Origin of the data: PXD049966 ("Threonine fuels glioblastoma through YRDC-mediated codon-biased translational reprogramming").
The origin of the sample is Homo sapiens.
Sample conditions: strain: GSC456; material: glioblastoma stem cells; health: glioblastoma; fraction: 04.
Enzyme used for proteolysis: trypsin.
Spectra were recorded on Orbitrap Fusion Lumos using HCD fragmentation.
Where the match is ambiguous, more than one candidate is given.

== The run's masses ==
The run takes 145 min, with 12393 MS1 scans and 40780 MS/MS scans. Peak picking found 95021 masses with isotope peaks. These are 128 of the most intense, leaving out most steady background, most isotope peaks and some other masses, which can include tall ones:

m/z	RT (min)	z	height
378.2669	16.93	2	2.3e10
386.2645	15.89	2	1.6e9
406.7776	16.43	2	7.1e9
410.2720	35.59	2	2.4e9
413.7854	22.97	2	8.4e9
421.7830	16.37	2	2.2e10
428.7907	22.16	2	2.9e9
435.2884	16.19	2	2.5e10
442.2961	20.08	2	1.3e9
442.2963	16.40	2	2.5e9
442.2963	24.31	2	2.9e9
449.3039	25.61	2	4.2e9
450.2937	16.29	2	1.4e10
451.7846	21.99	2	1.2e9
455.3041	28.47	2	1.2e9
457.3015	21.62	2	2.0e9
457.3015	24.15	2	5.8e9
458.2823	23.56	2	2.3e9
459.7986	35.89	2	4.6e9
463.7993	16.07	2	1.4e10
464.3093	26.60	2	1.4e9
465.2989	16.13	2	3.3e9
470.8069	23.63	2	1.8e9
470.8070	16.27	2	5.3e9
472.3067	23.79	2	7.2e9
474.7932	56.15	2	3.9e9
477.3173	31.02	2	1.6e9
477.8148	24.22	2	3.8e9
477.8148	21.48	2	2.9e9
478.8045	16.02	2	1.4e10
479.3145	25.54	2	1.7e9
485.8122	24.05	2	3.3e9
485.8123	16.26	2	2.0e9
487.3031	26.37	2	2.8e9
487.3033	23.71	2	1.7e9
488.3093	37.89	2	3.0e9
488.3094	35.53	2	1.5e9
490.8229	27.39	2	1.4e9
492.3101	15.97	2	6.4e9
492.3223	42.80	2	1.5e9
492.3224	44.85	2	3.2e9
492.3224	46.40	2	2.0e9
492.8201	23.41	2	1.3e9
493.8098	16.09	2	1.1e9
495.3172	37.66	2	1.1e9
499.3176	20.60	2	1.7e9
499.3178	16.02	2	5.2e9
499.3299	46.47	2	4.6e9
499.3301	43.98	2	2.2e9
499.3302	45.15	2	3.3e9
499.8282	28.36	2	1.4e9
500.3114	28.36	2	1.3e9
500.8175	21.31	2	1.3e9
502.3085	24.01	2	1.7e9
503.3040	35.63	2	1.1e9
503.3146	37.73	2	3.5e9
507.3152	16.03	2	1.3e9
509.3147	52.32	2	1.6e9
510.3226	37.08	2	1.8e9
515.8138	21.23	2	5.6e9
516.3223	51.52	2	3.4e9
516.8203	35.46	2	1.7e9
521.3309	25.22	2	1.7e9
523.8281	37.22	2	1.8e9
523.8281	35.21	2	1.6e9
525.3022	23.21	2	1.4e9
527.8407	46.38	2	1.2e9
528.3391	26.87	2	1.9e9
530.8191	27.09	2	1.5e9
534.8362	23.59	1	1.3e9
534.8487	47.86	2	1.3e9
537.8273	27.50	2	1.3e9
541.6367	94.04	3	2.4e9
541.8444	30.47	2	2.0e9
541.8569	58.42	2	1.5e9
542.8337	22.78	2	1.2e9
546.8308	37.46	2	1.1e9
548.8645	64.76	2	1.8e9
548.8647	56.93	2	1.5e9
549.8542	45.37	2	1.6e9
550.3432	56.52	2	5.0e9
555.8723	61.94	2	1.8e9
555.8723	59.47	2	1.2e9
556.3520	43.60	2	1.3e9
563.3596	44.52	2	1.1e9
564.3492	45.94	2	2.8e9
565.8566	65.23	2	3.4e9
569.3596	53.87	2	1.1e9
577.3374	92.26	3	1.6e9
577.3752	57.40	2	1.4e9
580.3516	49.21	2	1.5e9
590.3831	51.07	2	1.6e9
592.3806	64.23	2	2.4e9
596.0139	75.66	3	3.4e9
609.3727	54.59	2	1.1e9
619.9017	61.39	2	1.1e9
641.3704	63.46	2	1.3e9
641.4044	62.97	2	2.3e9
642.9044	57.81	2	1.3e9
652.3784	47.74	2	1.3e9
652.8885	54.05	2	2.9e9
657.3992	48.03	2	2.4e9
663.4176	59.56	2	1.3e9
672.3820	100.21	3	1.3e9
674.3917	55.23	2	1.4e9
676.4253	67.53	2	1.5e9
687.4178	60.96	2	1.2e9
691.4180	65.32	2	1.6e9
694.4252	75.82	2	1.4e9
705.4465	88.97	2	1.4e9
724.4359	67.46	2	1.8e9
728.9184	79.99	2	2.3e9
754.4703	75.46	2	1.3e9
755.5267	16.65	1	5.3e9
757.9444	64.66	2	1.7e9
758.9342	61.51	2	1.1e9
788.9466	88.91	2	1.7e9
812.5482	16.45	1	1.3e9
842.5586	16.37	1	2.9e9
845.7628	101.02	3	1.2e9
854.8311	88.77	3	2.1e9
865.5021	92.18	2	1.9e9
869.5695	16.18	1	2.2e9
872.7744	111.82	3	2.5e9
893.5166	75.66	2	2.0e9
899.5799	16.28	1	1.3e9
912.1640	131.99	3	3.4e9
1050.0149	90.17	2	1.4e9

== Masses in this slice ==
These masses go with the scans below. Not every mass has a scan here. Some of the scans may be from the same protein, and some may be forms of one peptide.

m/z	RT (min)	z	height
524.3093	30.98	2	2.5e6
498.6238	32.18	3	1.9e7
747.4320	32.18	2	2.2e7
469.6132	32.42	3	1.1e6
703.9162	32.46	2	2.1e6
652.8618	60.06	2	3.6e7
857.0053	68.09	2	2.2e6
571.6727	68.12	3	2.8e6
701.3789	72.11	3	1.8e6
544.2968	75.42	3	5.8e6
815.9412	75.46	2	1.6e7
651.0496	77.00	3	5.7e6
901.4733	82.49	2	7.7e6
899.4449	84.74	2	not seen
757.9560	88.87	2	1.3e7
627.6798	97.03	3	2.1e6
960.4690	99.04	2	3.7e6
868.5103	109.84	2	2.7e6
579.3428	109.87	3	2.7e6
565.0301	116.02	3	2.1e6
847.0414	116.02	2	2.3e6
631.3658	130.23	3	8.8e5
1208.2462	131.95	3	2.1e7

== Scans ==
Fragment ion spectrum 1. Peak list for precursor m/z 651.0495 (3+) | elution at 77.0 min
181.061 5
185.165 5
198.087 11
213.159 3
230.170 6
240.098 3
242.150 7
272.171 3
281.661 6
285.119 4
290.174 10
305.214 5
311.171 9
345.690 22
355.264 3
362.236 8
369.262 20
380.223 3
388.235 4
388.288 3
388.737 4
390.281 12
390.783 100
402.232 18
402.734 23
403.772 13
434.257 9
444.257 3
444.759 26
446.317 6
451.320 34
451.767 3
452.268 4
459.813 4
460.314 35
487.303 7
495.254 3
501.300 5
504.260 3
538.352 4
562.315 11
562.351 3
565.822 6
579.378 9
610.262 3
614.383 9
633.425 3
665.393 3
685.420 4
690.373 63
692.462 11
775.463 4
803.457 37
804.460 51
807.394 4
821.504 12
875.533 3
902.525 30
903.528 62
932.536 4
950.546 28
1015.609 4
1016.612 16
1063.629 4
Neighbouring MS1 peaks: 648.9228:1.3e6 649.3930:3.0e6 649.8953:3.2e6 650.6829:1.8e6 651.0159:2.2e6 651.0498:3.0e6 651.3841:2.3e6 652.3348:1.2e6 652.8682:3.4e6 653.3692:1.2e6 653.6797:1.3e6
Assignments: 451.320 -> y1 +K(+304.21), 579.378 -> y2 +Q, 692.462 -> y3 +L, 821.504 -> y4 +E, 950.546 -> y5 +E, 1063.629 -> y6 +L, 369.262 -> b1 2+ +(+304.21)-K(+304.21), 444.759 -> b2 2+ +C(+47.98), 501.300 -> b3 2+ +L, 565.822 -> b4 2+ +E, 562.351 -> y2-NH3, 932.536 -> y5-H2O, 305.214 -> intact tag
Leading candidate: (+304.21)-K(+304.21)C(+47.98)LEELQK(+304.21) (confidence 0.90)
Source protein: Proteasome subunit beta type-2 (PSMB2, P49721)

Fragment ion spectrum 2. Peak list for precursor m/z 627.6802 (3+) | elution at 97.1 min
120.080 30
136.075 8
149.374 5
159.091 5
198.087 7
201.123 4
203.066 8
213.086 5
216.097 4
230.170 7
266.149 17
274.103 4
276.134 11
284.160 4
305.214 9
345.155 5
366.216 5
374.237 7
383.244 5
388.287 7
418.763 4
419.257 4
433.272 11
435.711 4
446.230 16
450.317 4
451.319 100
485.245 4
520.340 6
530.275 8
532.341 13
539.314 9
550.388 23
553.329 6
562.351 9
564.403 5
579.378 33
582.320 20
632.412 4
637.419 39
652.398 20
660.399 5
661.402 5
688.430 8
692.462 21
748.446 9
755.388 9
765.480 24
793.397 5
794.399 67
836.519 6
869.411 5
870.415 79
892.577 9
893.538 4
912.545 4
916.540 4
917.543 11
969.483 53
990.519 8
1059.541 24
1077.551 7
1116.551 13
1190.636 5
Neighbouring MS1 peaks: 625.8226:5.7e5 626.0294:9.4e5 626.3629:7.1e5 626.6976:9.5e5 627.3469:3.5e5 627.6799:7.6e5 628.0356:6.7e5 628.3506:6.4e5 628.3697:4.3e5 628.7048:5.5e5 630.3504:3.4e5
Assignments: 451.319 -> y1 +K(+304.21), 550.388 -> y2 +V, 637.419 -> y3 +S, 765.480 -> y4 +Q, 383.244 -> y4 2+, 912.545 -> y5 +F, 539.314 -> b2 +(+304.21)-SF, 755.388 -> b4 +SE, 870.415 -> b5 +D, 969.483 -> b6 +V, 1116.551 -> b7 +F, 748.446 -> y4-NH3, 374.237 -> y4-H2O 2+, 198.087 -> int QS-H2O, 216.097 -> int QS, 276.134 -> int FQ, 120.080 -> immonium F, 305.214 -> intact tag
Leading candidate: (+304.21)-SFSEDVFQSVK(+304.21) (confidence 0.99)
Source protein: A-kinase anchor protein 11 (AKAP11, Q9UKA4)

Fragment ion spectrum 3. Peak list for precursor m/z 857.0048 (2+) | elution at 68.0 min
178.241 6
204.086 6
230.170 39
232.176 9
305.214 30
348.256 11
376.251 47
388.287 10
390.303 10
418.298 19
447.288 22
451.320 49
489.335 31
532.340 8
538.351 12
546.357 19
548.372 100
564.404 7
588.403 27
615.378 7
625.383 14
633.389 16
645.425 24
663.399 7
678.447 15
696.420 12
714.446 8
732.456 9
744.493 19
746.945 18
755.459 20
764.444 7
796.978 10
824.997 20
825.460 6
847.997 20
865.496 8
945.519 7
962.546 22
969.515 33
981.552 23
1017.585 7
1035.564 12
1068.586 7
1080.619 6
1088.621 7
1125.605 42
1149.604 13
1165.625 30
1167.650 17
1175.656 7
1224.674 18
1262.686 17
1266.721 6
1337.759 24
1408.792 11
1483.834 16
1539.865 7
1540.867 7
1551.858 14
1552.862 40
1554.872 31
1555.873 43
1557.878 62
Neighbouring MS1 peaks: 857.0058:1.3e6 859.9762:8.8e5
Assignments: 451.320 -> y1 +K(+304.21), 564.404 -> y2 +I, 678.447 -> y3 +N, 981.552 -> y6 +STD, 1080.619 -> y7 +V, 1167.650 -> y8 +S, 1266.721 -> y9 +V, 1337.759 -> y10 +A, 376.251 -> b1 +(+304.21)-A, 447.288 -> b2 +A, 546.357 -> b3 +V, 633.389 -> b4 +S, 732.456 -> b5 +V, 1035.564 -> b8 +STD, 1149.604 -> b9 +N, 1262.686 -> b10 +I, 615.378 -> b4-H2O, 714.446 -> b5-H2O, 348.256 -> a1, 847.997 -> parent-H2O 2+, 305.214 -> intact tag
Leading candidate: (+304.21)-AAVSVSTDNIK(+304.21) (confidence 0.99)
Source protein: A-kinase anchor protein 11 (AKAP11, Q9UKA4)

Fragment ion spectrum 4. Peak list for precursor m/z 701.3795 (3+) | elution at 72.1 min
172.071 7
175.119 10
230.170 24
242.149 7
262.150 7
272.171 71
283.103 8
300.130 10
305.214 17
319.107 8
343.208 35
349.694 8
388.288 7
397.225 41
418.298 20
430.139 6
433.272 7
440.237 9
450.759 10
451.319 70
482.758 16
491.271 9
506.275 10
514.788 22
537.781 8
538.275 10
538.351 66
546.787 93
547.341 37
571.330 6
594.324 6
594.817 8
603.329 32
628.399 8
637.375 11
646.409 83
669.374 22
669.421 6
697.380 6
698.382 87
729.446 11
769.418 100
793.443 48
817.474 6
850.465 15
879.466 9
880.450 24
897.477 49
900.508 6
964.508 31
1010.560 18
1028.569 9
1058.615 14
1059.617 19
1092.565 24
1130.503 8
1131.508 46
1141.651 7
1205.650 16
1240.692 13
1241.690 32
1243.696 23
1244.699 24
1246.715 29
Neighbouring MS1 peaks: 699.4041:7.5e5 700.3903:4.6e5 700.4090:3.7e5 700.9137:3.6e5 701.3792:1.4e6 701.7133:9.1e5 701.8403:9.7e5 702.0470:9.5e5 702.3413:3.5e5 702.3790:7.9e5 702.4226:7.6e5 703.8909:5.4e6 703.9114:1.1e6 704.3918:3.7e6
Assignments: 451.319 -> y1 +K(+304.21), 538.351 -> y2 +S, 698.382 -> y3 +C(+57.02), 349.694 -> y3 2+, 769.418 -> y4 +A, 897.477 -> y5 +Q, 1010.560 -> y6 +L, 418.298 -> b1 +(+304.21)-L, 547.341 -> b2 +E, 646.409 -> b3 +V, 793.443 -> b4 +M(+15.99), 850.465 -> b5 +G, 964.508 -> b6 +N, 1092.565 -> b7 +Q, 1205.650 -> b8 +L, 879.466 -> y5-H2O, 880.450 -> y5-NH3, 440.237 -> y5-H2O 2+, 628.399 -> b3-H2O, 729.446 -> b4-CH4SO, 900.508 -> b6-CH4SO, 1028.569 -> b7-CH4SO, 1141.651 -> b8-CH4SO, 172.071 -> int GN, 242.149 -> int QL, 300.130 -> int GNQ, 319.107 -> int M(+15.99)GN, 305.214 -> intact tag
Leading candidate: (+304.21)-LEVM(+15.99)GNQLQAC(+57.02)SK(+304.21) (confidence 0.99)
Source protein: Sarcolemmal membrane-associated protein (SLMAP, Q14BN4)

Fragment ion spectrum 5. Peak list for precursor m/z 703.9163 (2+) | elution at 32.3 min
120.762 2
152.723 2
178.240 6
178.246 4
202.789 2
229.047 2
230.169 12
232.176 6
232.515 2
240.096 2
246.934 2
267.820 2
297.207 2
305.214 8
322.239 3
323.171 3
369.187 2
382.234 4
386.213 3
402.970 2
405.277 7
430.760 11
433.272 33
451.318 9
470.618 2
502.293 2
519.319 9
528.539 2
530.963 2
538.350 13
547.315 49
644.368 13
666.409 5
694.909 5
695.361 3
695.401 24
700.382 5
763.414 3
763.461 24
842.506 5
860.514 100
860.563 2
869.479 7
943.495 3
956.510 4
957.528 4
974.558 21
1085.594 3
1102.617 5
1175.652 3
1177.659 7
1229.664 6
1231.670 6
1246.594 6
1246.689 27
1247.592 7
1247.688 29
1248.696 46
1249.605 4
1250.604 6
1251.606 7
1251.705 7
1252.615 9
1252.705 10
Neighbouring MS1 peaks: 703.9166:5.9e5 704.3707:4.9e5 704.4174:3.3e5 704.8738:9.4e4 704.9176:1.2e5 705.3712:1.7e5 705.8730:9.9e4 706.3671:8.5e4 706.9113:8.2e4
Assignments: 451.318 -> y1 +K(+304.21), 538.350 -> y2 +S, 666.409 -> y3 +Q, 763.461 -> y4 +P, 382.234 -> y4 2+, 860.514 -> y5 +P, 430.760 -> y5 2+, 974.558 -> y6 +N, 433.272 -> b1 +(+304.21)-Q, 547.315 -> b2 +N, 644.368 -> b3 +P, 869.479 -> b5 +PQ, 956.510 -> b6 +S, 842.506 -> y5-H2O, 957.528 -> y6-NH3, 405.277 -> a1, 519.319 -> a2, 694.909 -> parent-H2O 2+, 695.401 -> parent-NH3 2+, 323.171 -> int PPQ, 305.214 -> intact tag
Leading candidate: (+304.21)-QNPPQSK(+304.21) (confidence 0.99)
Source protein: CUGBP Elav-like family member 2 (CELF2, O95319) (or a close relative)

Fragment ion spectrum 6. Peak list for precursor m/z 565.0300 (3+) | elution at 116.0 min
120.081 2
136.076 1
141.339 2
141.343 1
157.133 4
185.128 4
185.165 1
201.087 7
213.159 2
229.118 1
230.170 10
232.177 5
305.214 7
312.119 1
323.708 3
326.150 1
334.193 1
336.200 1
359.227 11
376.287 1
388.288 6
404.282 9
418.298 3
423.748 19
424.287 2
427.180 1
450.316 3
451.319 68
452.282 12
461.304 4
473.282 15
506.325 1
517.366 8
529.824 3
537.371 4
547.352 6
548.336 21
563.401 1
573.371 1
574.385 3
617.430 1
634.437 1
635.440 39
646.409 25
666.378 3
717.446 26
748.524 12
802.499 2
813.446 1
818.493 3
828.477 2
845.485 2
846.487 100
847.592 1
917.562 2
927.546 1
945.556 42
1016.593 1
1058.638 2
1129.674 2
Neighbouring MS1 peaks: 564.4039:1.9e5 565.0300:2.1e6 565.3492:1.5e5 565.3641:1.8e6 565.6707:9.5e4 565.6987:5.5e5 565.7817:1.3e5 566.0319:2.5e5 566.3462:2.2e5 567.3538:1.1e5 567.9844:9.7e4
Assignments: 451.319 -> y1 +K(+304.21), 635.440 -> y3 +AL, 748.524 -> y4 +L, 847.592 -> y5 +V, 404.282 -> b1 +(+304.21)-V, 517.366 -> b2 +L, 646.409 -> b3 +E, 717.446 -> b4 +A, 846.487 -> b5 +E, 945.556 -> b6 +V, 1058.638 -> b7 +L, 1129.674 -> b8 +A, 617.430 -> y3-H2O, 828.477 -> b5-H2O, 927.546 -> b6-H2O, 376.287 -> a1, 818.493 -> a5, 917.562 -> a6, 157.133 -> int LA-CO, 185.128 -> int LA, 185.165 -> int VL-CO, 201.087 -> int EA, 213.159 -> int VL, 229.118 -> int EV, 305.214 -> intact tag
Leading candidate: (+304.21)-VLEAEVLALK(+304.21) (confidence 0.99)
Source protein: Merlin (NF2, P35240)

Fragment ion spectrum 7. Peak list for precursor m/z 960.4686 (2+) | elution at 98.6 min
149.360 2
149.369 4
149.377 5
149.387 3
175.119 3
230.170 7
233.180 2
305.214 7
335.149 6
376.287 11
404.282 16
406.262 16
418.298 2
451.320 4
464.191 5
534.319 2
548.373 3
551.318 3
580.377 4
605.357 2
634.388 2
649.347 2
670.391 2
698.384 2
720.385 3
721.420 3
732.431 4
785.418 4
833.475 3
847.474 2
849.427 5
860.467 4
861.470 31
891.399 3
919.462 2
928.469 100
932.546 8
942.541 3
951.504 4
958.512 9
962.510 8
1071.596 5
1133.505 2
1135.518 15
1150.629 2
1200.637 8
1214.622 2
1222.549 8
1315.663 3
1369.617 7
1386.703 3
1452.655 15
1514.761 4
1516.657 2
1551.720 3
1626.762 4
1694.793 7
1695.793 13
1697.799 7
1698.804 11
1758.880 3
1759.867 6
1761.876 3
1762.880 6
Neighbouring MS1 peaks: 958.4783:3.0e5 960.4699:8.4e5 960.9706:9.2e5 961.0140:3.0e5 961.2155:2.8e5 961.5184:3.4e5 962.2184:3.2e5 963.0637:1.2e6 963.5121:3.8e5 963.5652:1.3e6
Assignments: 175.119 -> y1 +R, 335.149 -> y2 +C(+57.02), 464.191 -> y3 +E, 891.399 -> y7, 1135.518 -> y9 +PF, 1222.549 -> y10 +S, 1369.617 -> y11 +F, 1516.657 -> y12 +M(+15.99), 404.282 -> b1 +(+304.21)-V, 551.318 -> b2 +M(+15.99), 698.384 -> b3 +F, 785.418 -> b4 +S, 1214.622 -> b8, 1452.655 -> y12-CH4SO, 634.388 -> b3-CH4SO, 721.420 -> b4-CH4SO, 376.287 -> a1, 670.391 -> a3, 928.469 -> parent-CH4SO 2+, 305.214 -> intact tag
Leading candidate: (+304.21)-VM(+15.99)FSPFGQIEEC(+57.02)R (confidence 0.99)
Source protein: CUGBP Elav-like family member 2 (CELF2, O95319)
Probably mixed in: (+304.21)-TQADELPAC(+57.02)LLSAAR (2+), giving 534.319 -> b2, 605.357 -> b3, 720.385 -> b4, 849.427 -> b5, 958.512 -> y9, 962.510 -> b6, 1071.596 -> y10, 1200.637 -> y11, 1315.663 -> y12, 1386.703 -> y13, 1514.761 -> y14

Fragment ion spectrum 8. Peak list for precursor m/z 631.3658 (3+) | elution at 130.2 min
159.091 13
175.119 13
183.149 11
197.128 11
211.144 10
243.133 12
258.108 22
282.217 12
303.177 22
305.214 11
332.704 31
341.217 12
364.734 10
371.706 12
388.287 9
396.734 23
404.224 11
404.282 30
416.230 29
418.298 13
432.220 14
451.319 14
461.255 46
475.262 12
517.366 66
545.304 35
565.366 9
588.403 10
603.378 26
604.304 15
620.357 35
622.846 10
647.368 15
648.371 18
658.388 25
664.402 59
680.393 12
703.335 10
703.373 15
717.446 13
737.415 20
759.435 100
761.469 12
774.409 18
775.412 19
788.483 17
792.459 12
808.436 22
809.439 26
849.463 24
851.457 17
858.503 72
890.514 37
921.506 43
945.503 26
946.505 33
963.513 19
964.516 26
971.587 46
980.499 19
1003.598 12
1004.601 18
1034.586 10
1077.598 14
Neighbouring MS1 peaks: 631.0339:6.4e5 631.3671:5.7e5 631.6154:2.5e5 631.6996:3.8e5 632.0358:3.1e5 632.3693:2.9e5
Assignments: 175.119 -> y1 +R, 303.177 -> y2 +Q, 432.220 -> y3 +E, 545.304 -> y4 +I, 658.388 -> y5 +L, 759.435 -> y6 +T, 858.503 -> y7 +V, 971.587 -> y8 +L, 404.282 -> b1 +(+304.21)-V, 517.366 -> b2 +L, 664.402 -> b3 +M(+15.99), 792.459 -> b4 +Q, 921.506 -> b5 +E, 1034.586 -> b6 +L, 371.706 -> y6-NH3 2+, 305.214 -> intact tag
Leading candidate: (+304.21)-VLM(+15.99)QELVTLIEQR (confidence 0.99)
Source protein: MICAL-like protein 1 (MICALL1, Q8N3F8)

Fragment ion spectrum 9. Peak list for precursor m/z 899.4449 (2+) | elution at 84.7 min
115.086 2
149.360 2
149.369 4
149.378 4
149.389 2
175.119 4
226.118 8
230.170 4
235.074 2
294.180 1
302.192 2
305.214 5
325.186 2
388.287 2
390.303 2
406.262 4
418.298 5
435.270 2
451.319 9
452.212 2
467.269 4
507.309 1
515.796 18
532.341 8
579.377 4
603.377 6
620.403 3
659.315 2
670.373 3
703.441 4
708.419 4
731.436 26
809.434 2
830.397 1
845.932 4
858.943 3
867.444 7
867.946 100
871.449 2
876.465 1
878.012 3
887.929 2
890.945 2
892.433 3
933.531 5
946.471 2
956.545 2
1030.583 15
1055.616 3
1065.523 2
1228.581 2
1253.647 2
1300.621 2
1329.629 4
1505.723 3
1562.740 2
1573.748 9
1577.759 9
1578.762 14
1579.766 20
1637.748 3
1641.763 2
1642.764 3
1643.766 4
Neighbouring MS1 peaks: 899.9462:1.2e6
Assignments: 175.119 -> y1 +R, 435.270 -> y3 +FL, 406.262 -> b1 +(+304.21)-T, 507.309 -> b2 +T, 670.373 -> b3 +Y, 830.397 -> b4 +C(+57.02), 867.444 -> parent-CH4SO 2+, 305.214 -> intact tag
Leading candidate: (+304.21)-TTYC(+57.02)LGM(+15.99)SEFLR (confidence 0.90)
Source protein: GPN-loop GTPase 2 (GPN2, Q9H9Y4)

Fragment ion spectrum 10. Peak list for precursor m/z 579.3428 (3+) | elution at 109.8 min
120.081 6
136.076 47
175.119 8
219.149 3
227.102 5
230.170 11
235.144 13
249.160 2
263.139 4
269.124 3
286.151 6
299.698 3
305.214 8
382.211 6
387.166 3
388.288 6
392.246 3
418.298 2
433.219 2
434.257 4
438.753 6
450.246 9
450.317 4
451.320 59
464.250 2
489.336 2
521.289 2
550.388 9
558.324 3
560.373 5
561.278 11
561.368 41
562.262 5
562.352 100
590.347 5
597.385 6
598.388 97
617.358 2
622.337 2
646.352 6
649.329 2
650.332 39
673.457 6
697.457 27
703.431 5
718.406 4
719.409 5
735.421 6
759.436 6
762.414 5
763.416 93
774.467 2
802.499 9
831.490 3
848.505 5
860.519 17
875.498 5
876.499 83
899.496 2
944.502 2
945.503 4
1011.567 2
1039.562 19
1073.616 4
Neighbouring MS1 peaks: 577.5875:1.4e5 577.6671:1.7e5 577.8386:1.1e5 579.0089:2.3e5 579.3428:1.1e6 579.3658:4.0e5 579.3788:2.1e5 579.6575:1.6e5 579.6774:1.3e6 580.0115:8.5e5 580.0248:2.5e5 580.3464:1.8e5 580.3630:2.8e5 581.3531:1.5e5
Assignments: 451.320 -> y1 +K(+304.21), 598.388 -> y2 +F, 299.698 -> y2 2+, 697.457 -> y3 +V, 860.519 -> y4 +Y, 434.257 -> b1 +(+304.21)-E, 521.289 -> b2 +S, 650.332 -> b3 +E, 763.416 -> b4 +L, 876.499 -> b5 +I, 1039.562 -> b6 +Y, 622.337 -> a3, 735.421 -> a4, 848.505 -> a5, 1011.567 -> a6, 235.144 -> int YV-CO, 263.139 -> int YV, 120.081 -> immonium F, 136.076 -> immonium Y, 305.214 -> intact tag
Leading candidate: (+304.21)-ESELIYVFK(+304.21) (confidence 0.99)
Source protein: MICAL-like protein 1 (MICALL1, Q8N3F8)

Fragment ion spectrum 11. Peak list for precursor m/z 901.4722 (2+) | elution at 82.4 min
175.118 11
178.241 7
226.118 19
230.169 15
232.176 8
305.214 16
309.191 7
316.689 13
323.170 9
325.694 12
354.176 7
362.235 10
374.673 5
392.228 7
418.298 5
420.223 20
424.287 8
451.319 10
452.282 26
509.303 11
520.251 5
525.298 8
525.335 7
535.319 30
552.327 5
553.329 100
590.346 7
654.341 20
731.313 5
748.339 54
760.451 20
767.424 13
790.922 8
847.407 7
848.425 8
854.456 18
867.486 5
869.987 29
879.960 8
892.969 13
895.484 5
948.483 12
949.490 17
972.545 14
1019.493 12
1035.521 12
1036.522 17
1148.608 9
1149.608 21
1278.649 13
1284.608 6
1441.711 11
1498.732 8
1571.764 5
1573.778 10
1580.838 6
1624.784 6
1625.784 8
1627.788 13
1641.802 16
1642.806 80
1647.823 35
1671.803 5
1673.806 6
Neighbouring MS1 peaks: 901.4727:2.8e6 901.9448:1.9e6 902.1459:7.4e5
Assignments: 175.118 -> y1 +R, 948.483 -> y9, 1035.521 -> y10 +S, 1148.608 -> y11 +L, 362.235 -> b1 +(+304.21)-G, 525.298 -> b2 +Y, 654.341 -> b3 +E, 767.424 -> b4 +L, 854.456 -> b5 +S, 520.251 -> y4-NH3, 305.214 -> intact tag
Leading candidate: (+304.21)-GYELSPTAAANFTR (confidence 0.85)
Source protein: Proteasome subunit beta type-2 (PSMB2, P49721)

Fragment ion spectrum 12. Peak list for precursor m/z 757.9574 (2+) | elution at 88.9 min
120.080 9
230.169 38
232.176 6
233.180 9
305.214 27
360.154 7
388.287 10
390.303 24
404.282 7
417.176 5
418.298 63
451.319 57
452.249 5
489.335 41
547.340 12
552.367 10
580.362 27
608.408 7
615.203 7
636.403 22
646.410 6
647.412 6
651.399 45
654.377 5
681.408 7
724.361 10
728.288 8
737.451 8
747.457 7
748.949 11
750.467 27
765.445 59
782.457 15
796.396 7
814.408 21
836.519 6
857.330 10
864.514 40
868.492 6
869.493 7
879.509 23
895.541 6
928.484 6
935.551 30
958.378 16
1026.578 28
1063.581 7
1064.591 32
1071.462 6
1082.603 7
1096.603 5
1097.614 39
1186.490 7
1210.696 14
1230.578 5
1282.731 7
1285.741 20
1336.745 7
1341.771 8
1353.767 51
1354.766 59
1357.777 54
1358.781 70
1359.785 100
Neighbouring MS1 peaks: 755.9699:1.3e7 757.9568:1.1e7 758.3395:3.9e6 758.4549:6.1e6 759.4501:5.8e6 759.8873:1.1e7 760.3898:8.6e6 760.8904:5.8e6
Assignments: 451.319 -> y1 +K(+304.21), 580.362 -> y2 +E, 651.399 -> y3 +A, 750.467 -> y4 +V, 879.509 -> y5 +E, 1026.578 -> y6 +F, 1097.614 -> y7 +A, 418.298 -> b1 +(+304.21)-L, 489.335 -> b2 +A, 636.403 -> b3 +F, 765.445 -> b4 +E, 864.514 -> b5 +V, 935.551 -> b6 +A, 1064.591 -> b7 +E, 390.303 -> a1, 608.408 -> a3, 737.451 -> a4, 836.519 -> a5, 748.949 -> parent-H2O 2+, 120.080 -> immonium F, 305.214 -> intact tag
Leading candidate: (+304.21)-LAFEVAEK(+304.21) (confidence 0.99)
Source protein: MICAL-like protein 1 (MICALL1, Q8N3F8)

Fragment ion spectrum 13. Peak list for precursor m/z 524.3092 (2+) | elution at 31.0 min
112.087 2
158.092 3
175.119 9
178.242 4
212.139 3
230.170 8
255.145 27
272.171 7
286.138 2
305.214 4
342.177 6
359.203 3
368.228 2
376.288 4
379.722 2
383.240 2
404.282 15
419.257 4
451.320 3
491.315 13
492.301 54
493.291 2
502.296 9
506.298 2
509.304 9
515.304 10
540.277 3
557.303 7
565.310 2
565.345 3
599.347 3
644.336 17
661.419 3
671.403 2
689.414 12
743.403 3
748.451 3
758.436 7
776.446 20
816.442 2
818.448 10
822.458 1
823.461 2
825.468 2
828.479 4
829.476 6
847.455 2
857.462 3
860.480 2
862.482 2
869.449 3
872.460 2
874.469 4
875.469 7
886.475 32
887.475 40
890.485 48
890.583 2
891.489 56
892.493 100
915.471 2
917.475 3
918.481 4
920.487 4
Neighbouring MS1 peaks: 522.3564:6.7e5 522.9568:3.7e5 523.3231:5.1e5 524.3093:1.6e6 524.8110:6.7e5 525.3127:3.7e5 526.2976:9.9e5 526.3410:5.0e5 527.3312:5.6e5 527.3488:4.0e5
Assignments: 175.119 -> y1 +R, 272.171 -> y2 +P, 359.203 -> y3 +S, 557.303 -> y5 +PT, 644.336 -> y6 +S, 404.282 -> b1 +(+304.21)-V, 491.315 -> b2 +S, 689.414 -> b4 +PT, 776.446 -> b5 +S, 158.092 -> y1-NH3, 255.145 -> y2-NH3, 342.177 -> y3-NH3, 540.277 -> y5-NH3, 671.403 -> b4-H2O, 758.436 -> b5-H2O, 376.288 -> a1, 661.419 -> a4, 748.451 -> a5, 515.304 -> parent-H2O 2+, 286.138 -> int SPT, 112.087 -> immonium R-NH3, 305.214 -> intact tag
Leading candidate: (+304.21)-VSPTSPR (confidence 0.75)
Source protein: A-kinase anchor protein 11 (AKAP11, Q9UKA4), if the peptide is right

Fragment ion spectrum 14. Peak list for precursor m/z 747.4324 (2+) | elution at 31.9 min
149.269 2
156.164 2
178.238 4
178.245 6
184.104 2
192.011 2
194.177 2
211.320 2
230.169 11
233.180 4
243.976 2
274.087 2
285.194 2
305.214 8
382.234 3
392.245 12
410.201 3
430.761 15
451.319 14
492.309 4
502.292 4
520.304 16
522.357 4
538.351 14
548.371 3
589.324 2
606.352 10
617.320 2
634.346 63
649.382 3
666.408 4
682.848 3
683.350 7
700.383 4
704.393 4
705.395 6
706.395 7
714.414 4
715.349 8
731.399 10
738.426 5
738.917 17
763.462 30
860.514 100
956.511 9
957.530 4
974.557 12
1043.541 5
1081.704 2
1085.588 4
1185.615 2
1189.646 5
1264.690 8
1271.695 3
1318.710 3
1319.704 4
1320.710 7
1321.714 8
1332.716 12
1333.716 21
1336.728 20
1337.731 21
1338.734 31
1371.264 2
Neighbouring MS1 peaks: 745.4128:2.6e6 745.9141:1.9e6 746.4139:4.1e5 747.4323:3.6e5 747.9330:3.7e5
Relative to scan 5, the neutral mass is about 87.03 Da heavier. Recurring here: scan 5's y1, y2, y3, y4, y4 2+, y5, y5 2+ and y6. Shifted by that mass: that scan's b1 to 520.304 (b2 here), b2 to 634.346 (b3 here), b3 to 731.399 (b4 here), b5 to 956.511 (b6 here), b6 to 1043.541 (b7 here).
Assignments: 451.319 -> y1 +K(+304.21), 538.351 -> y2 +S, 666.408 -> y3 +Q, 763.462 -> y4 +P, 382.234 -> y4 2+, 860.514 -> y5 +P, 430.761 -> y5 2+, 974.557 -> y6 +N, 392.245 -> b1 +(+304.21)-S, 520.304 -> b2 +Q, 634.346 -> b3 +N, 731.399 -> b4 +P, 956.511 -> b6 +PQ, 1043.541 -> b7 +S, 649.382 -> y3-NH3, 957.530 -> y6-NH3, 1085.588 -> y7-NH3, 502.292 -> b2-H2O, 617.320 -> b3-NH3, 492.309 -> a2, 606.352 -> a3, 738.426 -> parent-H2O 2+, 738.917 -> parent-NH3 2+, 410.201 -> int PPQS, 305.214 -> intact tag
Leading candidate: (+304.21)-SQNPPQSK(+304.21) (confidence 0.99)
Source protein: CUGBP Elav-like family member 2 (CELF2, O95319) (or a close relative)

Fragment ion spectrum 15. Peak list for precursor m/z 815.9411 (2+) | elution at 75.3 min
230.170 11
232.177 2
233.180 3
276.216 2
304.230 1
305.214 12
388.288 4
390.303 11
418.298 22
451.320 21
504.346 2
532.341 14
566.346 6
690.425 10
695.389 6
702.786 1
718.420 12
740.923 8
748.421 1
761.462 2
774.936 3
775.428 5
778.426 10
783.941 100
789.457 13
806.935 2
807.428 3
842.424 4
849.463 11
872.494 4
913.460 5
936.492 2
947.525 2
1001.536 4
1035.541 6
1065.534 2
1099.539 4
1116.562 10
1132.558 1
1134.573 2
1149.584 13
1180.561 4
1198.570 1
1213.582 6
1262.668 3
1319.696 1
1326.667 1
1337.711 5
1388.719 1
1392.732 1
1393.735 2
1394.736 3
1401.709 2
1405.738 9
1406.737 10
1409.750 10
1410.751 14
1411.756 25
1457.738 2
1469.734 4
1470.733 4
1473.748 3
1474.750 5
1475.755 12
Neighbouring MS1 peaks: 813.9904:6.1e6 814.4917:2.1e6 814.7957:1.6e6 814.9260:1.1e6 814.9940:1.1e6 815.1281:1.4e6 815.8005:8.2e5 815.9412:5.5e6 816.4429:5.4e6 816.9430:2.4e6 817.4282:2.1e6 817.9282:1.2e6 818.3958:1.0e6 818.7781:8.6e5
Assignments: 451.320 -> y1 +K(+304.21), 566.346 -> y2 +D, 695.389 -> y3 +E, 842.424 -> y4 +M(+15.99), 913.460 -> y5 +A, 1099.539 -> y6 +W, 1213.582 -> y7 +N, 418.298 -> b1 +(+304.21)-I, 532.341 -> b2 +N, 718.420 -> b3 +W, 789.457 -> b4 +A, 936.492 -> b5 +M(+15.99), 1065.534 -> b6 +E, 1180.561 -> b7 +D, 778.426 -> y4-CH4SO, 849.463 -> y5-CH4SO, 1035.541 -> y6-CH4SO, 1149.584 -> y7-CH4SO, 872.494 -> b5-CH4SO, 1001.536 -> b6-CH4SO, 1116.562 -> b7-CH4SO, 390.303 -> a1, 504.346 -> a2, 690.425 -> a3, 761.462 -> a4, 783.941 -> parent-CH4SO 2+, 806.935 -> parent-H2O 2+, 807.428 -> parent-NH3 2+, 305.214 -> intact tag
Leading candidate: (+304.21)-INWAM(+15.99)EDK(+304.21) (confidence 0.99)
Source protein: Thioredoxin-like protein 4A (TXNL4A, P83876)

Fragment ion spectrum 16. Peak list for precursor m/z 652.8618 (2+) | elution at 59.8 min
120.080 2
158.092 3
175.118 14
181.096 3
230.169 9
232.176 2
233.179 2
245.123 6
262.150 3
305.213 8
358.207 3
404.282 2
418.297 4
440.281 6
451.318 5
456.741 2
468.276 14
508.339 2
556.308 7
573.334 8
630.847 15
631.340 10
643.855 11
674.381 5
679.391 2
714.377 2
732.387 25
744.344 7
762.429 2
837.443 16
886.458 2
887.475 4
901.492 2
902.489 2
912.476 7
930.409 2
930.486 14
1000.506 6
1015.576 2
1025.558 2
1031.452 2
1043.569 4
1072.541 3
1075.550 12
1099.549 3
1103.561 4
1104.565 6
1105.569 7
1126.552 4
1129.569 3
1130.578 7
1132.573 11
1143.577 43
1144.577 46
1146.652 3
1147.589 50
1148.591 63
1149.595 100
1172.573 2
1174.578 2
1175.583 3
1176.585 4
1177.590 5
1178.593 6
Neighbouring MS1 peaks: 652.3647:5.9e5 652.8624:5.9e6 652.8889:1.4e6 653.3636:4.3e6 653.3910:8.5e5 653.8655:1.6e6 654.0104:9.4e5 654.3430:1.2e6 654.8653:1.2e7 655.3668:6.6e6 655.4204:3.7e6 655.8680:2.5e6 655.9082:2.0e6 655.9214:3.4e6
Assignments: 175.118 -> y1 +R, 262.150 -> y2 +S, 573.334 -> y5 +PTI, 674.381 -> y6 +T, 837.443 -> y7 +Y, 468.276 -> b1 +(+304.21)-Y, 631.340 -> b2 +Y, 732.387 -> b3 +T, 930.486 -> b5 +PT, 1043.569 -> b6 +I, 158.092 -> y1-NH3, 245.123 -> y2-NH3, 358.207 -> y3-NH3, 556.308 -> y5-NH3, 714.377 -> b3-H2O, 912.476 -> b5-H2O, 1025.558 -> b6-H2O, 440.281 -> a1, 902.489 -> a5, 1015.576 -> a6, 643.855 -> parent-H2O 2+, 305.213 -> intact tag
Leading candidate: (+304.21)-YYTPTISR (confidence 0.99)
Source protein: Proteasome subunit beta type-2 (PSMB2, P49721)

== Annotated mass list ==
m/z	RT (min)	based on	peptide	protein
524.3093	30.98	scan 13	(+304.21)-VSPTSPR (uncertain)	AKAP11, if the peptide is right
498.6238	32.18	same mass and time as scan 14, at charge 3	(+304.21)-SQNPPQSK(+304.21)	CELF2 (or a close relative)
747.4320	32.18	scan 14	(+304.21)-SQNPPQSK(+304.21)	CELF2 (or a close relative)
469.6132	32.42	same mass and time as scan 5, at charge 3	(+304.21)-QNPPQSK(+304.21)	CELF2 (or a close relative)
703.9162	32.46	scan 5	(+304.21)-QNPPQSK(+304.21)	CELF2 (or a close relative)
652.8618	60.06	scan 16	(+304.21)-YYTPTISR	PSMB2
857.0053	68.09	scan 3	(+304.21)-AAVSVSTDNIK(+304.21)	AKAP11
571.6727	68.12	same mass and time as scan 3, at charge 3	(+304.21)-AAVSVSTDNIK(+304.21)	AKAP11
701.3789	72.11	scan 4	(+304.21)-LEVM(+15.99)GNQLQAC(+57.02)SK(+304.21)	SLMAP
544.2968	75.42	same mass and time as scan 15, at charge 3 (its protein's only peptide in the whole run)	(+304.21)-INWAM(+15.99)EDK(+304.21)	TXNL4A (rests on one peptide)
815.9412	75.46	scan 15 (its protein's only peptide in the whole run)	(+304.21)-INWAM(+15.99)EDK(+304.21)	TXNL4A (rests on one peptide)
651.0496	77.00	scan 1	(+304.21)-K(+304.21)C(+47.98)LEELQK(+304.21)	PSMB2
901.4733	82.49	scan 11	(+304.21)-GYELSPTAAANFTR	PSMB2
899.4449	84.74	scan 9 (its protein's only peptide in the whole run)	(+304.21)-TTYC(+57.02)LGM(+15.99)SEFLR	GPN2 (rests on one peptide)
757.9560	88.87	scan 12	(+304.21)-LAFEVAEK(+304.21)	MICALL1
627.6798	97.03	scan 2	(+304.21)-SFSEDVFQSVK(+304.21)	AKAP11
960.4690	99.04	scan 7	(+304.21)-VM(+15.99)FSPFGQIEEC(+57.02)R	CELF2
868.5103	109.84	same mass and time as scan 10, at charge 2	(+304.21)-ESELIYVFK(+304.21)	MICALL1
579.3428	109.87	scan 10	(+304.21)-ESELIYVFK(+304.21)	MICALL1
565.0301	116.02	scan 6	(+304.21)-VLEAEVLALK(+304.21)	NF2
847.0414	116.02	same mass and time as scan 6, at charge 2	(+304.21)-VLEAEVLALK(+304.21)	NF2
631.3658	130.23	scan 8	(+304.21)-VLM(+15.99)QELVTLIEQR	MICALL1
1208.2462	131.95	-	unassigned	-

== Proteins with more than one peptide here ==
- Scans 1, 11 and 16: 3 peptides of Proteasome subunit beta type-2 (PSMB2, P49721). These scans cover residues 72-85, 146-153 and 162-169 of its 201 residues.
- Scans 2 and 3: 2 peptides of A-kinase anchor protein 11 (AKAP11, Q9UKA4). These scans cover residues 18-28 and 716-726 of its 1901 residues. Scan 13 may belong here too.
- Scans 5, 7 and 14: 3 peptides of CUGBP Elav-like family member 2 (CELF2, O95319). These scans cover residues 76-83 and 150-162 of its 508 residues. 2 of the peptides could also come from a close relative.
- Scans 8, 10 and 12: 3 peptides of MICAL-like protein 1 (MICALL1, Q8N3F8). These scans cover residues 65-72, 739-747 and 783-795 of its 863 residues.